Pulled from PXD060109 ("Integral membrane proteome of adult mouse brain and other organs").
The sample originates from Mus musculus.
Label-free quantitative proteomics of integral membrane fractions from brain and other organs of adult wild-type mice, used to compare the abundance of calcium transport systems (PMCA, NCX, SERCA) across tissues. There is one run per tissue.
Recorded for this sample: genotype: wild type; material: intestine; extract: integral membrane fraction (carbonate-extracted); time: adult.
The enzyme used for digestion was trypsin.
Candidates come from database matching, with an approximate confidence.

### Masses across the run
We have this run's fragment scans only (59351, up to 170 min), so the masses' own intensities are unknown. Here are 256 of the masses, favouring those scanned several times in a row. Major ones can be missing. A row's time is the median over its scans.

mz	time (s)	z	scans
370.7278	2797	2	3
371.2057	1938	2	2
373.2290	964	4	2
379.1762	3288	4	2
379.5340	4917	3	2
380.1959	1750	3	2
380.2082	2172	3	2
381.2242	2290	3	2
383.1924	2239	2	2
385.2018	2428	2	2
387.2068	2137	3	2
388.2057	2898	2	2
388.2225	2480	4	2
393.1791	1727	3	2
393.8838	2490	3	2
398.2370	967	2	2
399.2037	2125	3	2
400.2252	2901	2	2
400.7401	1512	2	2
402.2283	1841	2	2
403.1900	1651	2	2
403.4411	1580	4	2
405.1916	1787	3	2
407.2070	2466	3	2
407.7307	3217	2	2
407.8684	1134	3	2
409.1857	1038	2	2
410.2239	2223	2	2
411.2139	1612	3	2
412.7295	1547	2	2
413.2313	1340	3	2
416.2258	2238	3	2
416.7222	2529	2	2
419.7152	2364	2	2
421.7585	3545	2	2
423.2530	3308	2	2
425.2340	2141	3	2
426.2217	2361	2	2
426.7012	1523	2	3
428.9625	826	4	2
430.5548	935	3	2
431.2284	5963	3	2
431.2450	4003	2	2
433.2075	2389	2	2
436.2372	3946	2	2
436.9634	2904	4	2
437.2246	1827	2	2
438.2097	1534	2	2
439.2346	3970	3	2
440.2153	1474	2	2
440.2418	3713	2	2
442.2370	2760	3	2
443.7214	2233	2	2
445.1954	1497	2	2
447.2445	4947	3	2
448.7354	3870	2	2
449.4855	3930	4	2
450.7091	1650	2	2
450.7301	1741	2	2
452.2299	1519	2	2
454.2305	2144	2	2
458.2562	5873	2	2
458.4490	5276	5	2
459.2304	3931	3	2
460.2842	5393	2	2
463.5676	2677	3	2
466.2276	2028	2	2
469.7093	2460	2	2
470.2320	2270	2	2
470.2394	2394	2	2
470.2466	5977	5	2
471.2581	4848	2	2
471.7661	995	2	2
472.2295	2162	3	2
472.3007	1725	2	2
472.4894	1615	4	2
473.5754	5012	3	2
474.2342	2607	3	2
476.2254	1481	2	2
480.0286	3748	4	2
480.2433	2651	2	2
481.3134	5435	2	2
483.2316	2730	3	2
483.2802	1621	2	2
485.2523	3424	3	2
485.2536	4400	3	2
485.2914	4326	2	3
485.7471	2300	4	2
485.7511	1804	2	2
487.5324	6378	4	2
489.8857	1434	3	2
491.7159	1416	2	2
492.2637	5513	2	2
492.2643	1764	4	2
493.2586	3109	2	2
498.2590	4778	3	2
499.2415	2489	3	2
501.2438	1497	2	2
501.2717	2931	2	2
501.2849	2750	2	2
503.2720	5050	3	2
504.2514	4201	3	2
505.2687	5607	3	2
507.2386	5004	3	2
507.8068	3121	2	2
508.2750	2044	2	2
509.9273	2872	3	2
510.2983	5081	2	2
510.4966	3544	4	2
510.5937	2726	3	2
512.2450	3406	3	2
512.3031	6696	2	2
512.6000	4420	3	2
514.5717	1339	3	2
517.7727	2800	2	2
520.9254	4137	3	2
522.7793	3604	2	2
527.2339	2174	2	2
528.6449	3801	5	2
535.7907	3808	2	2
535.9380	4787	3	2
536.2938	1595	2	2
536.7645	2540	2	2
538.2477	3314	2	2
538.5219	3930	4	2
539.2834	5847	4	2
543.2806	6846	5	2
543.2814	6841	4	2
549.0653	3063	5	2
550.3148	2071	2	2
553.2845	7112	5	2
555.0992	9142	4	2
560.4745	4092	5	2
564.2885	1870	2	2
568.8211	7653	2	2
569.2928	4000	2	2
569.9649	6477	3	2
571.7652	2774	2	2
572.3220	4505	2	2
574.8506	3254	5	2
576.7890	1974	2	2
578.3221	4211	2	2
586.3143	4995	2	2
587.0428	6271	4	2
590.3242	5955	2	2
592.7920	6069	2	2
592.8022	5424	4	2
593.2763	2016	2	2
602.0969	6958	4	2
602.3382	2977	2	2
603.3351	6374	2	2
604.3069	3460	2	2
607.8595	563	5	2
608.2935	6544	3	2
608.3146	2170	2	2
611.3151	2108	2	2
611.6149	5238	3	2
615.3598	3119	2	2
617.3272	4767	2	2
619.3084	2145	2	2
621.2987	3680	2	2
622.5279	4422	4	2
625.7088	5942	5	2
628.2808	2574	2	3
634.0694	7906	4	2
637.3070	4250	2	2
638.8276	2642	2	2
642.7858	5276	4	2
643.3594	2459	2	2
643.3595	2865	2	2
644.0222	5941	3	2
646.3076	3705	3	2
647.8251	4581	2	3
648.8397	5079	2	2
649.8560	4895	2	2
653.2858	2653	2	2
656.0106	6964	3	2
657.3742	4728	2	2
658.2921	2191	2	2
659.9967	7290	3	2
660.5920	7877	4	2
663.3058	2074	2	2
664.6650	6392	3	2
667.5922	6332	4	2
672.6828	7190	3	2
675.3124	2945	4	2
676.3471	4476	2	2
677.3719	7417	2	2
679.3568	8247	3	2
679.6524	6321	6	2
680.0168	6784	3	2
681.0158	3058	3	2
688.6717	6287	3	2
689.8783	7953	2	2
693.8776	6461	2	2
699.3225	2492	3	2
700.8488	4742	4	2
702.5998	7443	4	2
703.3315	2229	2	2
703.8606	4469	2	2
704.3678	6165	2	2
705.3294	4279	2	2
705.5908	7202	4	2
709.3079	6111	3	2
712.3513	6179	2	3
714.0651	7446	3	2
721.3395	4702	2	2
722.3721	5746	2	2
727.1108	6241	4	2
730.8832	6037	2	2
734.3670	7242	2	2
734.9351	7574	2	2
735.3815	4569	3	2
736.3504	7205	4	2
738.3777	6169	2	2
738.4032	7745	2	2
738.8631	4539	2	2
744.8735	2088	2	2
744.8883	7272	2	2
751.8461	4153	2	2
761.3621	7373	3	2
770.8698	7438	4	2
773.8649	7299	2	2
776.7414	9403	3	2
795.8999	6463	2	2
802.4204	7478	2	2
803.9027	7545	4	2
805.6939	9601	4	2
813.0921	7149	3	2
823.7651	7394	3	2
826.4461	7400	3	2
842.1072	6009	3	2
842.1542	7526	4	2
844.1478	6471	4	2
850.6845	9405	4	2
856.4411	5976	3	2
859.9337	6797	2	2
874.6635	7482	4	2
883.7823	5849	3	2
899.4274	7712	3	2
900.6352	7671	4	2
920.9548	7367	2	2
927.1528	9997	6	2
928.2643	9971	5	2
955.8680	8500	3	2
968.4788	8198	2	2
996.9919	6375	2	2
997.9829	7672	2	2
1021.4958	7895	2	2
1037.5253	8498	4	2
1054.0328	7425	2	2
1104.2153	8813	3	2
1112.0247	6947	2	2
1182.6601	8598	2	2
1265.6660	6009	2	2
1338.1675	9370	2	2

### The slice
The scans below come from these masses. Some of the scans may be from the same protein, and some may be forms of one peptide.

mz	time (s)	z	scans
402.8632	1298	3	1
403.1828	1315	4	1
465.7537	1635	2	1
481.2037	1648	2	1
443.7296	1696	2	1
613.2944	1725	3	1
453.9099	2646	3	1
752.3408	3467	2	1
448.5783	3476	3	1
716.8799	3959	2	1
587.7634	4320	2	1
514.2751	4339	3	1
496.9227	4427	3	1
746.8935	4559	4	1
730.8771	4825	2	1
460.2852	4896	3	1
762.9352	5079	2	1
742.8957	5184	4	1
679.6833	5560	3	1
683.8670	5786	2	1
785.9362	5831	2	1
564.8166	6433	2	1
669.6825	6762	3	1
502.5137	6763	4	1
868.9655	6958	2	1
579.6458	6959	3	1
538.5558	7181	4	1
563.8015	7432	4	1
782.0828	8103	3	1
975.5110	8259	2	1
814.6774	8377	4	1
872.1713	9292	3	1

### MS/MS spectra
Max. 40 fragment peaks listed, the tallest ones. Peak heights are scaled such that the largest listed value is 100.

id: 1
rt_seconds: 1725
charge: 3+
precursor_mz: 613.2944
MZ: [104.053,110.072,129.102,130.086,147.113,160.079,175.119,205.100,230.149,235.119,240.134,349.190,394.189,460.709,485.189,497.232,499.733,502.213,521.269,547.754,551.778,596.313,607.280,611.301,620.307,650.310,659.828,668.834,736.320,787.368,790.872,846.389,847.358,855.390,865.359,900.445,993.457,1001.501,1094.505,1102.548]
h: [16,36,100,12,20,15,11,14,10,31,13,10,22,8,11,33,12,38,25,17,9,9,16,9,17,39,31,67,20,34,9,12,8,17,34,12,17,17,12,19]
First choice: KEEDPHTTLHETASSR (prob. 99%)
Identified fragments:
Imm-H: 110.072
y1: 175.119
a2: 230.149
int(PH): 235.119
b2-H2O: 240.134
y7^2: 394.189
b8-H2O^2: 460.709
b4-NH3: 485.189
b4: 502.213
y5: 521.269
y10^2: 551.778
y11-H2O^2: 611.301
y11^2: 620.307
y6: 650.310
y12-H2O^2: 659.828
y12^2: 668.834
b6: 736.320
y7: 787.368
y14^2: 790.872
y15-H2O^2: 846.389
y15^2: 855.390
y8: 900.445
y9: 1001.501
y10: 1102.548
Further peaks fit a co-eluting peptide: MTKEEEEAMK, charge 2, m/z 613.28; its peaks: y1 147.113, y3 349.190, y7 865.359, y8 993.457, y9 1094.505

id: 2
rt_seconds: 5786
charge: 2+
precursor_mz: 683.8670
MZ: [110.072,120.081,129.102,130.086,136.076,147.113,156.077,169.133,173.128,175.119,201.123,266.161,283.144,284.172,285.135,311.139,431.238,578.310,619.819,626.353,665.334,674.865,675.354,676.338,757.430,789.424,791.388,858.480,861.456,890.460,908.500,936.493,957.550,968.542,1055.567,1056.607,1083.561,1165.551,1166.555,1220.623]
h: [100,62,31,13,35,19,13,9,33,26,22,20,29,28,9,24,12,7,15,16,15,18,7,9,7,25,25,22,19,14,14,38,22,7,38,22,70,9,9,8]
First choice: DRQYLLFFHK (prob. 99%)
Identified fragments:
Imm-H: 110.072
Imm-F: 120.081
y1-H2O: 129.102
y1-NH3: 130.086
Imm-Y: 136.076
y1: 147.113
y2-H2O: 266.161
y2: 284.172
int(FH): 285.135
y3: 431.238
y4: 578.310
y9^2: 626.353
precursor-H2O^2: 674.865
precursor-NH3^2: 675.354
b5: 676.338
b6: 789.424
a7: 908.500
b7: 936.493
a8: 1055.567
b8: 1083.561
b9: 1220.623

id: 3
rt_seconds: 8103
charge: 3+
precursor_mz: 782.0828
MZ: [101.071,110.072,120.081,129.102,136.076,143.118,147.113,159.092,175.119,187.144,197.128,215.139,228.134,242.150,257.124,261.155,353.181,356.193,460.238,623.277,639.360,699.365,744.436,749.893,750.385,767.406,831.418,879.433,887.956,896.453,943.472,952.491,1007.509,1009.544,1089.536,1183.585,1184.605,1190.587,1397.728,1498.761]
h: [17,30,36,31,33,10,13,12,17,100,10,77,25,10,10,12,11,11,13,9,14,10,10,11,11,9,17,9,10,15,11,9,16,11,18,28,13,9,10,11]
First choice: TLVQQLYTTLC[Propionamide]IEQHQLNK (prob. 90%)
Identified fragments:
Imm-Q: 101.071
Imm-H: 110.072
y1-H2O: 129.102
Imm-Y: 136.076
y1: 147.113
a2: 187.144
b2-H2O: 197.128
b2: 215.139
int(VQ): 228.134
int(QL): 242.150
int(QQ): 257.124
y2: 261.155
int(VQQ): 356.193
y5: 639.360
y11^2: 699.365
y12^2: 749.893
y6-NH3: 750.385
y6: 767.406
y13^2: 831.418
y7-NH3: 879.433
y14^2: 887.956
y7: 896.453
y15-NH3^2: 943.472
y16-NH3^2: 1007.509
y8: 1009.544
y9: 1183.585
y11: 1397.728
y12: 1498.761

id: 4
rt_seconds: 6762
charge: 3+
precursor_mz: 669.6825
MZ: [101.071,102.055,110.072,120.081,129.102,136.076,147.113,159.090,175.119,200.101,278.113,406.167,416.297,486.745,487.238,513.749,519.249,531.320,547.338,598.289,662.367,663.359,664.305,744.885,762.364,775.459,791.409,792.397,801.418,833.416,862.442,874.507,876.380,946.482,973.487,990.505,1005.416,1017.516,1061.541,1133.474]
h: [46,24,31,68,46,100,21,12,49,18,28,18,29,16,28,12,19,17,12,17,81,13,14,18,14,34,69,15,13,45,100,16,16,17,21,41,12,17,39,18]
First choice: YNQLKDAIAQAEMDLKR (prob. 99%)
Identified fragments:
Imm-Q: 101.071
Imm-E: 102.055
Imm-Y: 136.076
y1: 175.119
int(AQ): 200.101
b2: 278.113
b3: 406.167
y3: 416.297
y8-H2O^2: 486.745
y8-NH3^2: 487.238
b4: 519.249
y4: 531.320
y5: 662.367
y13^2: 744.885
b6: 762.364
y6: 791.409
b7: 833.416
y7: 862.442
b8: 946.482
y8-NH3: 973.487
y8: 990.505
b9: 1017.516
y9: 1061.541

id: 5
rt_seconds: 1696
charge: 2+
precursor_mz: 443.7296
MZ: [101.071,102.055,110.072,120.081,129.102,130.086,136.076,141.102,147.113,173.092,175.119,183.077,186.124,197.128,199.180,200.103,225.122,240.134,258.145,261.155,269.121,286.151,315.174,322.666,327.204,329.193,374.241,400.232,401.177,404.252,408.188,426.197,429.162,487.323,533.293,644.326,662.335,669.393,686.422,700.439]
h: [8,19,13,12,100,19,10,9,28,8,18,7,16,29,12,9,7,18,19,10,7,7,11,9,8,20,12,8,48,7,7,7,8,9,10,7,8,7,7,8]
First choice: [Gln->pyro-Glu]-QLEEKEK (prob. 99%)
Identified fragments:
Imm-Q: 101.071
Imm-E: 102.055
y1-H2O: 129.102
y1-NH3: 130.086
y1: 147.113
a2: 197.128
b2: 225.122
y2-H2O: 258.145
y5-H2O^2: 322.666
y3: 404.252
y4: 533.293
y5-H2O: 644.326
y5: 662.335

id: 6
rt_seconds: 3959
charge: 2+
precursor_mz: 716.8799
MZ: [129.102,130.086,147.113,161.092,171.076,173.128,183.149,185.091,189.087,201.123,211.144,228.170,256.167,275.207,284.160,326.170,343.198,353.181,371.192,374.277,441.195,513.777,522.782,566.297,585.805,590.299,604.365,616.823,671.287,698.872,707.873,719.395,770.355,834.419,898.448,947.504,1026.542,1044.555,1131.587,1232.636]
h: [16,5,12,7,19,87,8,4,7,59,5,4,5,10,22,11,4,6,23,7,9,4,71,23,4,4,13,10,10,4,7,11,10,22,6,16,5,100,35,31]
First choice: SLTSPLDDTEVKK (prob. 99%)
Identified fragments:
y1-H2O: 129.102
y1-NH3: 130.086
y1: 147.113
int(TS-CO): 161.092
int(TS-H2O): 171.076
a2: 173.128
int(PL-CO): 183.149
int(SP): 185.091
int(TS): 189.087
b2: 201.123
int(PL): 211.144
int(VK): 228.170
y2: 275.207
b3-H2O: 284.160
int(PLD): 326.170
b4-H2O: 371.192
y3: 374.277
int(PLDD): 441.195
y9-H2O^2: 513.777
y9^2: 522.782
y10^2: 566.297
y5: 604.365
y11^2: 616.823
int(PLDDTE): 671.287
precursor-H2O^2: 707.873
y6: 719.395
y7: 834.419
y8: 947.504
y9-H2O: 1026.542
y9: 1044.555
y10: 1131.587
y11: 1232.636

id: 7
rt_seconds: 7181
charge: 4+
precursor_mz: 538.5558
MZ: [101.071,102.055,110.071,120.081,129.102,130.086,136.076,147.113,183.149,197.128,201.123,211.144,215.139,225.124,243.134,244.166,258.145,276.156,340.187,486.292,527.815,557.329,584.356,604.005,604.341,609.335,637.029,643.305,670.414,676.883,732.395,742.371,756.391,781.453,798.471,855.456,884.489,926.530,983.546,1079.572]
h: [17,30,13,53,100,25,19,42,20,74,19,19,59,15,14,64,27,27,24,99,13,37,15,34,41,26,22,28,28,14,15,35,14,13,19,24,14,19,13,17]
First choice: ELVERLEDLKQQLAPLEK (prob. 99%)
Identified fragments:
Imm-Q: 101.071
a1: 102.055
y1-H2O: 129.102
y1-NH3: 130.086
y1: 147.113
int(PL-CO): 183.149
int(PL): 211.144
a2: 215.139
b2-H2O: 225.124
b2: 243.134
y2-H2O: 258.145
y2: 276.156
int(PLE): 340.187
y4: 486.292
y9^2: 527.815
y5: 557.329
y10^2: 584.356
y15^3: 604.005
b10-H2O^2: 604.341
b5-H2O: 609.335
y16^3: 637.029
y6: 670.414
b12-H2O^2: 732.395
y7: 798.471
y8: 926.530
b9-H2O: 1079.572

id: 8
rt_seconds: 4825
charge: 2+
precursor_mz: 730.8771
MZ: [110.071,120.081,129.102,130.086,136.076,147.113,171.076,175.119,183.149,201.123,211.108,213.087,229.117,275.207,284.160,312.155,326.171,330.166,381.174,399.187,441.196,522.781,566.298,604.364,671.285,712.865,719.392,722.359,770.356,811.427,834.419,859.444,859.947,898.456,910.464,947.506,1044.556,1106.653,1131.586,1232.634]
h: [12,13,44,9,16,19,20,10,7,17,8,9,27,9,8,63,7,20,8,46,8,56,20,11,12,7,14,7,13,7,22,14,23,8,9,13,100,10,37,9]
Compared with scan 6, the neutral mass is about 27.99 Da heavier. Shared peaks include that scan's y6, y7, y8, y9, y9^2, y10, y10^2 and y11. Moved by the same mass: that scan's b2 to 229.117.
First choice: [Formyl]-SLTSPLDDTEVKK (prob. 85%) or S[Formyl]LTSPLDDTEVKK (prob. 5%)
Positional isomers that this scan does not fully resolve.
Identified fragments (first sequence):
y1-H2O: 129.102
y1-NH3: 130.086
y1: 147.113
a2: 201.123
b2-H2O: 211.108
b2: 229.117
y2: 275.207
b3-H2O: 312.155
int(PLD): 326.171
b3: 330.166
b4-H2O: 399.187
int(PLDD): 441.196
y9^2: 522.781
y10^2: 566.298
y5: 604.364
int(PLDDTE): 671.285
y6: 719.392
precursor-NH3^2: 722.359
y7: 834.419
y8: 947.506
y9: 1044.556
y10: 1131.586
y11: 1232.634

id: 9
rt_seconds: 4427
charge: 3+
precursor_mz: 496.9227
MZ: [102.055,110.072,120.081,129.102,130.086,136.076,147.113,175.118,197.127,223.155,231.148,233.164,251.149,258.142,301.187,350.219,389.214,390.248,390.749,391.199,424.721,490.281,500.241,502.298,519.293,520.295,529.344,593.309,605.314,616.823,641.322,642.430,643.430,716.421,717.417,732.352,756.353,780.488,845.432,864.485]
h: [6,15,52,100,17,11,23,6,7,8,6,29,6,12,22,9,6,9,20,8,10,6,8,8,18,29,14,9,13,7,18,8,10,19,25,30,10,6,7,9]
First choice: [Formyl]-LDLRDDKDTIEK (prob. 90%)
Identified fragments:
Imm-E: 102.055
y1-H2O: 129.102
y1-NH3: 130.086
y1: 147.113
y2-H2O: 258.142
y7^2: 424.721
y4: 490.281
b8^2: 500.241
y5: 605.314
y10^2: 616.823
b5: 641.322
b6: 756.353

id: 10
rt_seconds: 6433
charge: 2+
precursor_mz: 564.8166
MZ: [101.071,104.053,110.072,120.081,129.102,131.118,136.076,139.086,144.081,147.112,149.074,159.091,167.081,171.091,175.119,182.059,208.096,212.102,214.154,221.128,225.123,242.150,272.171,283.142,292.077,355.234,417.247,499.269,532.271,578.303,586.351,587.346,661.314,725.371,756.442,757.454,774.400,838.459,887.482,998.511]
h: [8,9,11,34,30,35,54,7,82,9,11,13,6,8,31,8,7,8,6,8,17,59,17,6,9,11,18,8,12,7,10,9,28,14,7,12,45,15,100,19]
First choice: LQLLEDLER (prob. 99%)
Identified fragments:
Imm-Q: 101.071
y1: 175.119
a2: 214.154
b2-NH3: 225.123
b2: 242.150
b3: 355.234
y3: 417.247
y8-H2O^2: 499.269
y4: 532.271
y5: 661.314
y6: 774.400
y7: 887.482
y8-NH3: 998.511

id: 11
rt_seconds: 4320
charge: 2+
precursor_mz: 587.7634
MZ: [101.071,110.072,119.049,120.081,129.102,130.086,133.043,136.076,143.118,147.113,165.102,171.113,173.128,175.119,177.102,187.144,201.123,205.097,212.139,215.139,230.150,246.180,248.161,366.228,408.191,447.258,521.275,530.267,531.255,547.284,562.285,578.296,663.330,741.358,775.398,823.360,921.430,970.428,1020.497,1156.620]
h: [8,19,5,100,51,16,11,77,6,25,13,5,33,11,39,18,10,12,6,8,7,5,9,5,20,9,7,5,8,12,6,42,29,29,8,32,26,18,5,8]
First choice: GFFC[Carbamidomethyl]TDNSVK (prob. 99%)
Identified fragments:
Imm-F: 120.081
y1-H2O: 129.102
y1-NH3: 130.086
Imm-C(cam): 133.043
y1: 147.113
a2: 177.102
b2: 205.097
y2: 246.180
y4: 447.258
y5: 562.285
y6: 663.330
y7: 823.360
y8: 970.428
Further peaks fit a co-eluting peptide: KIQESYGDVYGIC[Carbamidomethyl]TK, charge 3, m/z 587.62; its peaks: y2 248.161, y3 408.191, y4 521.275, y5 578.296, y6 741.358, b8 921.430, b9 1020.497

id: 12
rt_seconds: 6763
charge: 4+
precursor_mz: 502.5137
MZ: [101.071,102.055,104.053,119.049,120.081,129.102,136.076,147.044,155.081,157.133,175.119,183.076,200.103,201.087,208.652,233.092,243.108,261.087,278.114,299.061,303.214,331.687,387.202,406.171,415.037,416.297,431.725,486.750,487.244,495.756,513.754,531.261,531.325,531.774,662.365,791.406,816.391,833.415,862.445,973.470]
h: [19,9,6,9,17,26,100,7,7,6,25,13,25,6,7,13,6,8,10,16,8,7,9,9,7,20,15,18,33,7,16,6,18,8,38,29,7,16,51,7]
The same neutral mass as scan 4, in a different charge state and at about the same time. Recurring here: scan 4's b3, b7, y1, y3, y4, y5, y6 and y7.
First choice: YNQLKDAIAQAEMDLKR (prob. 99%)
Identified fragments:
Imm-Q: 101.071
Imm-E: 102.055
Imm-M: 104.053
Imm-Y: 136.076
y1: 175.119
int(AE-H2O): 183.076
int(AQ): 200.103
int(AE): 201.087
y3^2: 208.652
int(NQ): 243.108
b2-NH3: 261.087
b2: 278.114
y2: 303.214
y5^2: 331.687
y6-H2O^2: 387.202
b3: 406.171
y3: 416.297
y7^2: 431.725
y8-H2O^2: 486.750
y8-NH3^2: 487.244
y8^2: 495.756
y4: 531.325
y5: 662.365
y6: 791.406
b7-NH3: 816.391
b7: 833.415
y7: 862.445
y8-NH3: 973.470

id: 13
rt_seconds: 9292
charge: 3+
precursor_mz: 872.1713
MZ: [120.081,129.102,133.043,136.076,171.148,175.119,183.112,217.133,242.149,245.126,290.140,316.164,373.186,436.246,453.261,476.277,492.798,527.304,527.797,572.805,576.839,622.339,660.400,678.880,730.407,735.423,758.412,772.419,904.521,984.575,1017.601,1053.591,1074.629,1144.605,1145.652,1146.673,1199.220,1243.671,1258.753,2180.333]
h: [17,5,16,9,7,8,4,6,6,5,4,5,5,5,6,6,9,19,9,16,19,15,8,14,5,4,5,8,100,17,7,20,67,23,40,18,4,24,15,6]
First choice: LPYVALDVIC[Carbamidomethyl]VLLAGLPFAILTSR (prob. 98%)
Identified fragments:
Imm-F: 120.081
Imm-C(cam): 133.043
Imm-Y: 136.076
y1: 175.119
int(LAG): 242.149
y2-NH3: 245.126
int(PFA): 316.164
int(VIC[Carbamidomethyl]): 373.186
y4: 476.277
y6: 660.400
b7: 772.419
y8: 904.521
b9: 984.575
y9: 1017.601
y10: 1074.629
b10: 1144.605
y11: 1145.652
b11: 1243.671
y12: 1258.753

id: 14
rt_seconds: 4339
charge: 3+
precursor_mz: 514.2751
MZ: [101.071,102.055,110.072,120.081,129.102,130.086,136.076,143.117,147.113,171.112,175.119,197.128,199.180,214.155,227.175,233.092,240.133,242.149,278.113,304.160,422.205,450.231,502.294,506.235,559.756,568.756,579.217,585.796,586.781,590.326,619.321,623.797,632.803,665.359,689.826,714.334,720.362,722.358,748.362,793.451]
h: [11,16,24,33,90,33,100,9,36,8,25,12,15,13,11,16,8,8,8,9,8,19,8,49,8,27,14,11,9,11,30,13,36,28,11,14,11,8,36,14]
First choice: SRFDLEKYNQLK (prob. 99%)
Identified fragments:
Imm-Q: 101.071
Imm-E: 102.055
Imm-F: 120.081
y1-H2O: 129.102
y1-NH3: 130.086
Imm-Y: 136.076
y1: 147.113
int(QL-CO): 214.155
int(QL): 242.149
int(YN): 278.113
y4: 502.294
b4: 506.235
b5: 619.321
b10-NH3^2: 632.803
y5: 665.359
a6: 720.362
b6: 748.362
y6: 793.451

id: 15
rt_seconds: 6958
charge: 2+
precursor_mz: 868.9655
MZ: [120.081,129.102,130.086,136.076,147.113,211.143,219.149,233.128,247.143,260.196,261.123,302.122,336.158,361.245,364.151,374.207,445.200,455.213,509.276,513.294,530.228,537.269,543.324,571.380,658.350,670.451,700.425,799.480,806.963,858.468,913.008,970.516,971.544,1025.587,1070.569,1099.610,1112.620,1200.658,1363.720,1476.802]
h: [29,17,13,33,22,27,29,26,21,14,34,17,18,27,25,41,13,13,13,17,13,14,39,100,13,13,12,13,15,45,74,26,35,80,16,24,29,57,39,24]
First choice: YPLYTQITVDIGTPR (prob. 99%)
Identified fragments:
Imm-Y: 136.076
a2: 233.128
b2: 261.123
b3: 374.207
a4: 509.276
b4: 537.269
y5: 543.324
y6: 658.350
y8: 858.468
y9: 971.544
y10: 1099.610
y11: 1200.658
y12: 1363.720
y13: 1476.802
Further peaks fit a co-eluting peptide: VFSEVELVSNNM[Oxidation]QSPEEVPITLK, charge 3, m/z 869.11; its peaks: y1 147.113, b2 247.143, y2 260.196, y3 361.245, y5 571.380, y6 670.451, y9 1025.587, y10 1112.620

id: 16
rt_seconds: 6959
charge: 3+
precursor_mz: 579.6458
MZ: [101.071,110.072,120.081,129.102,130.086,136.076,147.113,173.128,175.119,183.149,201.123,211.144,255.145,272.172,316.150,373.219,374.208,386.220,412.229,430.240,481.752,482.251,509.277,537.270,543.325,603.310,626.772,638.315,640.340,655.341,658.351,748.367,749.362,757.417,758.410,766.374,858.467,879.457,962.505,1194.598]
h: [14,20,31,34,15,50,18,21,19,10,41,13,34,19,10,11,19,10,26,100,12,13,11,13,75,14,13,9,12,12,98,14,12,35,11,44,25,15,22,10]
Same neutral mass as scan 15, in a different charge state and at about the same time. The peaks in common include that scan's b3, b4, y5, y6 and y8.
First choice: YPLYTQITVDIGTPR (prob. 98%)
Identified fragments:
Imm-Q: 101.071
Imm-Y: 136.076
int(TV-CO): 173.128
y1: 175.119
int(PL-CO): 183.149
int(TV): 201.123
int(PL): 211.144
y2-NH3: 255.145
y2: 272.172
int(TVD): 316.150
y3: 373.219
b3: 374.208
y4-H2O: 412.229
y4: 430.240
a4: 509.277
b4: 537.270
y5: 543.325
int(PLYTQ): 603.310
b5: 638.315
y6-H2O: 640.340
y6: 658.351
b6-H2O: 748.367
y7: 757.417
b6: 766.374
y8: 858.467
b7: 879.457
b8-H2O: 962.505
b10: 1194.598

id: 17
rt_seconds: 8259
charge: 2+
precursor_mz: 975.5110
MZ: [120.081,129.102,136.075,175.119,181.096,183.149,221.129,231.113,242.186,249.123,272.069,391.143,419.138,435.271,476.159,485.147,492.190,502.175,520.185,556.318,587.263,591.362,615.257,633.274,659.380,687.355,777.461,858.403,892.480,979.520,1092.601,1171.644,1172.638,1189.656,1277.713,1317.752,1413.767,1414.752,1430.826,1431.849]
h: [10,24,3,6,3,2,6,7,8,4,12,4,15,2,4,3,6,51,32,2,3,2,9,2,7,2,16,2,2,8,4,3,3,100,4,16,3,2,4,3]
First choice: C[Carbamidomethyl]Q[Ammonia-loss]FTLKPISDSVGVFLR (prob. 75%)
Identified fragments:
Imm-F: 120.081
y1: 175.119
int(FT-CO): 221.129
int(FT-H2O): 231.113
int(LK): 242.186
int(FT): 249.123
b2: 272.069
a3: 391.143
b3: 419.138
y3: 435.271
a4: 492.190
b4-H2O: 502.175
b4: 520.185
y5: 591.362
b5-H2O: 615.257
b5: 633.274
y12^2: 659.380
y7: 777.461
y8: 892.480
y9: 979.520
y10: 1092.601
y11-H2O: 1171.644
y11-NH3: 1172.638
y11: 1189.656
y12: 1317.752
y13: 1430.826

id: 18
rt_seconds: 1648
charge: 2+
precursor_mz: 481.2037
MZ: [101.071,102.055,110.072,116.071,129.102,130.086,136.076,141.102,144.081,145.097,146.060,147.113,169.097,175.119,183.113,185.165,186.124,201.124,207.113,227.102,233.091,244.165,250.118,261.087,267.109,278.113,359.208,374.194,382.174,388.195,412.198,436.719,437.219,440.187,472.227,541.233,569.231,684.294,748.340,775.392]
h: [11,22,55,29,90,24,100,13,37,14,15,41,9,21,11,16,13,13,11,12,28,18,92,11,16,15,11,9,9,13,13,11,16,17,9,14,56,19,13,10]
First choice: NYSTNHEP (prob. 25%)
Identified fragments:
Imm-E: 102.055
Imm-H: 110.072
y1: 116.071
Imm-Y: 136.076
y2-H2O: 227.102
a2: 250.118
b2-NH3: 261.087
b2: 278.113
y3: 382.174
int(STNH): 440.187
y6: 684.294

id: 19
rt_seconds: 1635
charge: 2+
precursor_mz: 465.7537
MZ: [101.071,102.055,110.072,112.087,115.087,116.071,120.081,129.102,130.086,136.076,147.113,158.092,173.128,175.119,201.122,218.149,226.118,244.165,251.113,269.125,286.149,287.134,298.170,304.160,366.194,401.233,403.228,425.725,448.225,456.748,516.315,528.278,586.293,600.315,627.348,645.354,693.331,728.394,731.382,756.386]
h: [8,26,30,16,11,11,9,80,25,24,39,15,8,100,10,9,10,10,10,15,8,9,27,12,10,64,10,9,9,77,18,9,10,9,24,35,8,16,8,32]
First choice: ERELVER (prob. 99%)
Identified fragments:
a1: 102.055
Imm-R-NH3: 112.087
y1-NH3: 158.092
y1: 175.119
b2-NH3: 269.125
b2: 286.149
y2-NH3: 287.134
y2: 304.160
y6^2: 401.233
y3: 403.228
precursor-H2O^2: 456.748
y4: 516.315
b4: 528.278
b5: 627.348
y5: 645.354
a6: 728.394
b6: 756.386

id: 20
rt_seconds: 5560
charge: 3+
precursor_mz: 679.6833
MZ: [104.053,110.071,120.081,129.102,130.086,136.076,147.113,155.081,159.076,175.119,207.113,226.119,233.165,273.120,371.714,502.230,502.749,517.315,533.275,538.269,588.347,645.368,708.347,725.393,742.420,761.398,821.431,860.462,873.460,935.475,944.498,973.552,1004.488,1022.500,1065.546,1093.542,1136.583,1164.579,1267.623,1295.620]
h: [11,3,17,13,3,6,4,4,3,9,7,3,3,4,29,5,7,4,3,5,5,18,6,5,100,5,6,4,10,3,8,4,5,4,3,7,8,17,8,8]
First choice: FREQFLGGSAAMPGATLQR (prob. 99%)
Identified fragments:
Imm-M: 104.053
Imm-F: 120.081
int(PG): 155.081
int(SA): 159.076
y1: 175.119
int(PGA): 226.119
int(GGSA): 273.120
y7^2: 371.714
b9-H2O^2: 502.749
y4: 517.315
b10-H2O^2: 538.269
y5: 588.347
y6: 645.368
b5: 708.347
y7-NH3: 725.393
y7: 742.420
b6: 821.431
y8: 873.460
b8: 935.475
y9: 944.498
b9-H2O: 1004.488
b9: 1022.500
a10: 1065.546
b10: 1093.542
a11: 1136.583
b11: 1164.579
a12: 1267.623
b12: 1295.620

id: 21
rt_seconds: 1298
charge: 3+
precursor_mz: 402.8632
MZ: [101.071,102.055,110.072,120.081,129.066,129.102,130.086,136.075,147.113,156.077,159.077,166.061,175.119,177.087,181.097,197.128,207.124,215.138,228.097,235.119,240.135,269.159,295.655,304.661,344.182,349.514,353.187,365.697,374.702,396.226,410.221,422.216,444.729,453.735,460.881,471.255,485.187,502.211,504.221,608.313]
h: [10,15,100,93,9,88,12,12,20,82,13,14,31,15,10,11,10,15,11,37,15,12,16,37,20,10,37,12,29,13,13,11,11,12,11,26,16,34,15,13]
Relative to scan 1, this peptide measures about 631.29 Da lighter. Recurring here: that scan's b4. Shifted by that mass, divided by the ion's charge: scan 1's y7 to 156.077 (y1 here), y8 to 269.159 (y2 here), y10 to 471.255 (y4 here), y11^2 to 304.661 (y5^2 here), y12^2 to 353.187 (y6^2 here).
First choice: KEEDPHTTLH (prob. 99%)
Identified fragments:
Imm-E: 102.055
Imm-H: 110.072
y1: 156.077
int(TL-H2O): 197.128
int(PH-CO): 207.124
int(TL): 215.138
int(PH): 235.119
b2-H2O: 240.135
y2: 269.159
y5-H2O^2: 295.655
y5^2: 304.661
y6-H2O^2: 344.182
y6^2: 353.187
y4: 471.255
b4-NH3: 485.187
b4: 502.211
y5: 608.313

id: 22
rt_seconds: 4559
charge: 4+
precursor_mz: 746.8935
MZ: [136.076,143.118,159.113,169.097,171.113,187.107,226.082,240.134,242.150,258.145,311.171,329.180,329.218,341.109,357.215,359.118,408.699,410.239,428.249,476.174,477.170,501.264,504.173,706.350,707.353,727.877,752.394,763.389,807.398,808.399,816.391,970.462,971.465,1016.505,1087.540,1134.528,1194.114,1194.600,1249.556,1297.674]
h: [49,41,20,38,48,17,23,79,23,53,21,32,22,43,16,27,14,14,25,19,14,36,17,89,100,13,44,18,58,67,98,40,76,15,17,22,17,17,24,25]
First choice: VSAVAVAPTSVHSSVGHTPIATVPAM[Oxidation]PQEK (prob. 90%)
Identified fragments:
a2: 159.113
b2-H2O: 169.097
b2: 187.107
b3-H2O: 240.134
int(AVA): 242.150
b3: 258.145
int(SAVA): 329.180
a4: 329.218
b4: 357.215
y7^2: 408.699
b5-H2O: 410.239
b5: 428.249
y4: 501.264
y7-CH4SO: 752.394
y7: 816.391
y9: 1016.505
y10: 1087.540
y23^2: 1194.114
y12: 1297.674
Further peaks fit a co-eluting peptide: ENDYYTPTGEFR, charge 2, m/z 746.32; its peaks: b3 359.118, y6 706.350, y7 807.398, y8 970.462

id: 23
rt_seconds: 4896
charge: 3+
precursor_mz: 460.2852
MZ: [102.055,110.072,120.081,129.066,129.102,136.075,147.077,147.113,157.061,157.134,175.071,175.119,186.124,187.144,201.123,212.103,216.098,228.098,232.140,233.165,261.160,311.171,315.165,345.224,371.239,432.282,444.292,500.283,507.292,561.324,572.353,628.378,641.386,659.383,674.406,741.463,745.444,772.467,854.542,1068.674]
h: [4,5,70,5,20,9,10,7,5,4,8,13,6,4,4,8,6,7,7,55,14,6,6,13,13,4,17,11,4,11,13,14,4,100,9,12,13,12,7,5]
First choice: PNVTIILKEPVR (prob. 99%)
Identified fragments:
Imm-E: 102.055
y1: 175.119
y3^2: 186.124
b2: 212.103
b3: 311.171
y3: 371.239
y4: 500.283
b5-H2O: 507.292
y5: 628.378
y6: 741.463
y7: 854.542
y9: 1068.674

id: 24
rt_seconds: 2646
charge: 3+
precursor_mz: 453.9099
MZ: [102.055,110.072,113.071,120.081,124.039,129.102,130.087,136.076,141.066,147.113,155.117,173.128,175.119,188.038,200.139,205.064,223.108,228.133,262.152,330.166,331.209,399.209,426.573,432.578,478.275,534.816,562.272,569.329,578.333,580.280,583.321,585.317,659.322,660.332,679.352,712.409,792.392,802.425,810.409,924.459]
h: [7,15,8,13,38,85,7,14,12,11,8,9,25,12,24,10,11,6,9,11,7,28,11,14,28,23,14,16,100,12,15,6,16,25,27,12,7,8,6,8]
First choice: GM[Oxidation]SISRPNAVVGR (prob. 99%)
Identified fragments:
b2-CH4SO: 141.066
y1: 175.119
b2: 205.064
y3: 331.209
precursor-CH4SO^3: 432.578
y9^2: 478.275
y10^2: 534.816
y11-H2O^2: 569.329
y11^2: 578.333
y7: 712.409

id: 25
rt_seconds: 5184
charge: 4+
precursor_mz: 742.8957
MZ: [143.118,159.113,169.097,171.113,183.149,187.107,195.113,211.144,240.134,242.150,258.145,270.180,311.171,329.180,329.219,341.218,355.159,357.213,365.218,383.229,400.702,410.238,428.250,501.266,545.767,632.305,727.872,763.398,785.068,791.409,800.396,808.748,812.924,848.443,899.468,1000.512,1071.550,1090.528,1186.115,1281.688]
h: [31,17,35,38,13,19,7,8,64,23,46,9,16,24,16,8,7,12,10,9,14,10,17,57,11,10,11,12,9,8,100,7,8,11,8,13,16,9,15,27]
Relative to scan 22, the neutral mass is about 15.99 Da lighter. Recurring here: that scan's b2, b3, b4, b5 and y4. Shifted by that mass, divided by the ion's charge: scan 22's y7 to 800.396, y7^2 to 400.702, y9 to 1000.512, y10 to 1071.550, y12 to 1281.688.
First choice: VSAVAVAPTSVHSSVGHTPIATVPAMPQEK (prob. 90%)
Identified fragments:
int(AV-CO): 143.118
a2: 159.113
b2-H2O: 169.097
int(AV): 171.113
int(PI-CO): 183.149
b2: 187.107
int(PI): 211.144
b3-H2O: 240.134
int(AVA): 242.150
b3: 258.145
int(VAV): 270.180
int(SAVA): 329.180
a4: 329.219
int(AVAV): 341.218
int(PQE): 355.159
b4: 357.213
int(TPIA): 383.229
y7^2: 400.702
b5-H2O: 410.238
b5: 428.250
y4: 501.266
y5: 632.305
y7: 800.396
y8: 899.468
y9: 1000.512
y10: 1071.550
y23^2: 1186.115
y12: 1281.688

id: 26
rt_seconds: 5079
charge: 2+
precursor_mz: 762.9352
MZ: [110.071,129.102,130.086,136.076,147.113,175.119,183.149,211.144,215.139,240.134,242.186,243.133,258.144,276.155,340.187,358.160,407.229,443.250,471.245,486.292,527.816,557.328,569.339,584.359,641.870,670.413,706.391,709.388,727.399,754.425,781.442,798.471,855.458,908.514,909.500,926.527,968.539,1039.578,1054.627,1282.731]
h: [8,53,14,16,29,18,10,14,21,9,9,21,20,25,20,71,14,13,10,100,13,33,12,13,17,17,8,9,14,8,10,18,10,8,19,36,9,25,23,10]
Against scan 7, the neutral mass is about 626.34 Da lighter. Recurring here: that scan's y2, y4, y5, y6, y7, y8, y9^2 and y10^2.
First choice: LEDLKQQLAPLEK (prob. 99%)
Identified fragments:
y1-H2O: 129.102
y1-NH3: 130.086
y1: 147.113
int(PL-CO): 183.149
int(PL): 211.144
a2: 215.139
int(LK): 242.186
b2: 243.133
y2-H2O: 258.144
y2: 276.155
int(PLE): 340.187
b3: 358.160
a4: 443.250
b4: 471.245
y4: 486.292
y9^2: 527.816
y5: 557.328
y10^2: 584.359
y11^2: 641.870
y6: 670.413
y12^2: 706.391
b6-H2O: 709.388
b6: 727.399
precursor-NH3^2: 754.425
y7-NH3: 781.442
y7: 798.471
b7: 855.458
y8-H2O: 908.514
y8-NH3: 909.500
y8: 926.527
b8: 968.539
b9: 1039.578
y9: 1054.627
y11: 1282.731

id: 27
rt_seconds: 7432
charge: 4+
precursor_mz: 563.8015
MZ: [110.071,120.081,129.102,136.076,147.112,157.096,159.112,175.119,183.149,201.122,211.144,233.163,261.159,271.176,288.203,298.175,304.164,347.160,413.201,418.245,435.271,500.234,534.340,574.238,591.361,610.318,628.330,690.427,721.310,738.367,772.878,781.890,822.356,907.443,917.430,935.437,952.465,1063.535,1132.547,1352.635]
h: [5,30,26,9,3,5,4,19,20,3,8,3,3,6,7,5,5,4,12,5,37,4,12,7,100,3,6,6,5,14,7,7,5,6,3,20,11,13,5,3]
First choice: ERC[Carbamidomethyl]QFTLKPISDSVGVFLR (prob. 99%)
Identified fragments:
Imm-F: 120.081
int(VG-CO): 129.102
int(VG): 157.096
y1: 175.119
int(PI-CO): 183.149
int(IS): 201.122
int(PI): 211.144
int(FL-CO): 233.163
int(FL): 261.159
y2-NH3: 271.176
y2: 288.203
int(PIS): 298.175
int(GVF): 304.164
int(PISD): 413.201
y3-NH3: 418.245
y3: 435.271
int(PISDS): 500.234
y4: 534.340
b4: 574.238
y5: 591.361
b10-H2O^2: 628.330
y6: 690.427
b5: 721.310
b12^2: 738.367
b13-H2O^2: 772.878
b13^2: 781.890
b6: 822.356
a7: 907.443
b7-H2O: 917.430
b7: 935.437
b8: 1063.535

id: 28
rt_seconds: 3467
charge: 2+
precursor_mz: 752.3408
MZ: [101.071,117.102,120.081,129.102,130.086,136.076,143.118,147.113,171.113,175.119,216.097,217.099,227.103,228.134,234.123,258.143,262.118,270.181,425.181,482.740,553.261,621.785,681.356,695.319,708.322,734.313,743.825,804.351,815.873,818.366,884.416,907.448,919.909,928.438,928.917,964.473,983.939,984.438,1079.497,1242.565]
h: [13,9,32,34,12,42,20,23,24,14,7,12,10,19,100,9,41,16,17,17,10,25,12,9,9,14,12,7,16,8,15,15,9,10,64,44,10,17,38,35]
First choice: NFYDGPEKNYEK (prob. 99%)
Identified fragments:
Imm-F: 120.081
y1-H2O: 129.102
y1-NH3: 130.086
Imm-Y: 136.076
y1: 147.113
int(PE): 227.103
a2: 234.123
y2-H2O: 258.143
b2: 262.118
b3: 425.181
y8^2: 482.740
y4: 553.261
y10^2: 621.785
y5: 681.356
y11^2: 695.319
precursor-NH3^2: 743.825
y7: 907.448
y8: 964.473
y9: 1079.497
y10: 1242.565

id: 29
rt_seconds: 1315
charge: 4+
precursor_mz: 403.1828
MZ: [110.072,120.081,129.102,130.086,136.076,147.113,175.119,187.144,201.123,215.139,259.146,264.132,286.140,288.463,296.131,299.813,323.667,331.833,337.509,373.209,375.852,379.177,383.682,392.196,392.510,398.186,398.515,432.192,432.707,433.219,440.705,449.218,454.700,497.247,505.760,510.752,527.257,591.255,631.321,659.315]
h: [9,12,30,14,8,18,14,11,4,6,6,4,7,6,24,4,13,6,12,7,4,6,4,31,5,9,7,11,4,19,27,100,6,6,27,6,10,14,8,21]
First choice: no confident match

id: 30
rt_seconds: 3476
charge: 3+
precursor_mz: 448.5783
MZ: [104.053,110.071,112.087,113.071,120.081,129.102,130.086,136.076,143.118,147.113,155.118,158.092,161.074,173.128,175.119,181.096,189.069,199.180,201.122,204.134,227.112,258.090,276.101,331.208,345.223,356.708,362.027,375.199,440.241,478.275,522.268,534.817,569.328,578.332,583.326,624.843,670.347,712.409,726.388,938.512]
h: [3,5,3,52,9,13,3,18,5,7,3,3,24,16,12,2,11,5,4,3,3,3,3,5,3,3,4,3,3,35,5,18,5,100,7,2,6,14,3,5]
Compared with scan 24, the neutral mass is about 15.99 Da lighter. Shared peaks include scan 24's y1, y3, y7, y9^2, y10^2 and y11^2. Shifted by that mass: scan 24's b2 to 189.069.
First choice: GMSISRPNAVVGR (prob. 99%)
Identified fragments:
Imm-M: 104.053
Imm-R-NH3: 112.087
y1-NH3: 158.092
a2: 161.074
int(SI-CO): 173.128
y1: 175.119
b2: 189.069
int(SI): 201.122
b3-H2O: 258.090
b3: 276.101
y3: 331.208
y7^2: 356.708
y9^2: 478.275
y10^2: 534.817
y11-H2O^2: 569.328
y11^2: 578.332
y7: 712.409
y9-NH3: 938.512

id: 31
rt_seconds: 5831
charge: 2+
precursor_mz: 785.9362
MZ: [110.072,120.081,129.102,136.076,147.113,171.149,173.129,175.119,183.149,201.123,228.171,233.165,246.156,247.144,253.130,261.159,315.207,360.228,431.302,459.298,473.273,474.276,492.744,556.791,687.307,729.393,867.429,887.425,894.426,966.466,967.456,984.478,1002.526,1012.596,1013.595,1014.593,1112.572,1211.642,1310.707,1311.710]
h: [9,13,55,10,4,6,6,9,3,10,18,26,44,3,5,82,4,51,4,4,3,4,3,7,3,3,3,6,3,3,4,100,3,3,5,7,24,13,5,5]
First choice: LFVVKPSLYYDAR (prob. 99%)
Identified fragments:
Imm-F: 120.081
Imm-Y: 136.076
int(SL-CO): 173.129
y1: 175.119
int(SL): 201.123
int(VK): 228.171
a2: 233.165
y2: 246.156
int(FV): 247.144
b2: 261.159
b3: 360.228
a4: 431.302
b4: 459.298
y8^2: 492.744
y9^2: 556.791
y5: 687.307
y12^2: 729.393
y7: 887.425
y8-H2O: 966.466
y8-NH3: 967.456
y8: 984.478
y9: 1112.572
y10: 1211.642
y11: 1310.707
y11 iso1: 1311.710

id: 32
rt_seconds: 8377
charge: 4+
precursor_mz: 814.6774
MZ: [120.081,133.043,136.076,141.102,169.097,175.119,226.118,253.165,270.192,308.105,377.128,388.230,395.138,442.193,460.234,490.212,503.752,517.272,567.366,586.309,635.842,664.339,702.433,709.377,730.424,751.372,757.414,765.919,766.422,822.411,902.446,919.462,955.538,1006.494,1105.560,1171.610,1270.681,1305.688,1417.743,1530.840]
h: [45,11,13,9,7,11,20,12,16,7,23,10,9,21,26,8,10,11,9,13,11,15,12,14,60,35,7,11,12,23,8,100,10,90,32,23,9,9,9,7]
First choice: LRPLSYPQTDVFLIC[Carbamidomethyl]FSLVSPASFENVR (prob. 99%)
Identified fragments:
Imm-F: 120.081
Imm-C(cam): 133.043
Imm-Y: 136.076
int(PA-CO): 141.102
int(PA): 169.097
y1: 175.119
int(PQ): 226.118
b2-NH3: 253.165
b2: 270.192
int(C[Carbamidomethyl]F): 308.105
int(C[Carbamidomethyl]FS-H2O): 377.128
y3: 388.230
int(C[Carbamidomethyl]FS): 395.138
int(PQTD): 442.193
y8^2: 460.234
y9^2: 503.752
y4: 517.272
b5: 567.366
b10^2: 586.309
b11^2: 635.842
y5: 664.339
a6: 702.433
b12^2: 709.377
b6: 730.424
y6: 751.372
b13^2: 765.919
b13^2 iso1: 766.422
y7: 822.411
y8: 919.462
b8: 955.538
y9: 1006.494
y10: 1105.560
b10: 1171.610
b11: 1270.681
y12: 1305.688
b12: 1417.743
b13: 1530.840

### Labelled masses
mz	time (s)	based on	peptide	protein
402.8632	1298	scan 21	KEEDPHTTLH	Plpp1
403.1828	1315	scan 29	unlabelled	-
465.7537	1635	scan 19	ERELVER	Mcu (or a close relative)
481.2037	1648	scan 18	NYSTNHEP (only a guess)	Plpp1, if the peptide is right
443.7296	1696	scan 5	[Gln->pyro-Glu]-QLEEKEK	Rrbp1 (or a close relative)
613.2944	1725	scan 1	KEEDPHTTLHETASSR	Plpp1
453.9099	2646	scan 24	GM[Oxidation]SISRPNAVVGR	B4galt1
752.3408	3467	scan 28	NFYDGPEKNYEK	Ndufb5
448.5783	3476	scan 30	GMSISRPNAVVGR	B4galt1
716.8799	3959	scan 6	SLTSPLDDTEVKK	Vapb
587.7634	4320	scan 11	GFFC[Carbamidomethyl]TDNSVK	a variant or close relative of Plpp1
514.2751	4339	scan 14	SRFDLEKYNQLK	Mcu
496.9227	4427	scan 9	[Formyl]-LDLRDDKDTIEK	Rac1 (or a close relative)
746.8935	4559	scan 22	VSAVAVAPTSVHSSVGHTPIATVPAM[Oxidation]PQEK	Rrbp1
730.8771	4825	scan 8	[Formyl]-SLTSPLDDTEVKK (site uncertain)	Vapb
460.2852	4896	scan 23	PNVTIILKEPVR	Rrbp1
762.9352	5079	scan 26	LEDLKQQLAPLEK	Mcu
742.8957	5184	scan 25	VSAVAVAPTSVHSSVGHTPIATVPAMPQEK	Rrbp1
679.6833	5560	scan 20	FREQFLGGSAAMPGATLQR	B4galt1
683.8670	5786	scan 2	DRQYLLFFHK	Mcu
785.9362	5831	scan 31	LFVVKPSLYYDAR	Ndufb5
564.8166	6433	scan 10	LQLLEDLER	Lamb1
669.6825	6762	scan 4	YNQLKDAIAQAEMDLKR	Mcu
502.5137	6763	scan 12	YNQLKDAIAQAEMDLKR	Mcu
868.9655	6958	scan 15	YPLYTQITVDIGTPR	B4galt1
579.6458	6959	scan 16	YPLYTQITVDIGTPR	B4galt1
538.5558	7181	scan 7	ELVERLEDLKQQLAPLEK	Mcu
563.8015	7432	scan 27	ERC[Carbamidomethyl]QFTLKPISDSVGVFLR	Mcu
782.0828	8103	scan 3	TLVQQLYTTLC[Propionamide]IEQHQLNK	Mcu
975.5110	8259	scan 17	C[Carbamidomethyl]Q[Ammonia-loss]FTLKPISDSVGVFLR (uncertain)	Mcu, if the peptide is right
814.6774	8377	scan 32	LRPLSYPQTDVFLIC[Carbamidomethyl]FSLVSPASFENVR	Rac1 (or a close relative)
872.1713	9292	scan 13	LPYVALDVIC[Carbamidomethyl]VLLAGLPFAILTSR	Plpp1

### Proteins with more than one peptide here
- Scans 1, 11, 13 and 21: 4 peptides of Phospholipid phosphatase 1 (Plpp1, Q61469) or of its close relatives. Scan 18 may belong here too.
- Scans 2, 3, 4, 7, 12, 14, 19, 26 and 27: 8 peptides of Calcium uniporter protein, mitochondrial (Mcu, Q3UMR5). These scans cover residues 94-112, 180-218, 295-304 and 309-332 of its 350 residues. 1 of the peptides could also come from a close relative. Scan 17 may belong here too.
- Scans 5, 22, 23 and 25: 3 peptides of Ribosome-binding protein 1 (Rrbp1, Q99PL5). These scans cover residues 90-131 and 904-910 of its 1605 residues. 1 of the peptides could also come from a close relative.
- Scans 9 and 32: 2 peptides of Ras-related C3 botulinum toxin substrate 1 (Rac1, P63001). These scans cover residues 67-94 and 117-128 of its 192 residues. Each could also come from a close relative.
- Scans 15, 16, 20, 24 and 30: 3 peptides of Beta-1,4-galactosyltransferase 1 (B4galt1, P15535). These scans cover residues 3-21, 326-338 and 385-399 of its 399 residues.
- Scans 28 and 31: 2 peptides of NADH dehydrogenase [ubiquinone] 1 beta subcomplex subunit 5, mitochondrial (Ndufb5, Q9CQH3). These scans cover residues 54-66 and 124-135 of its 189 residues.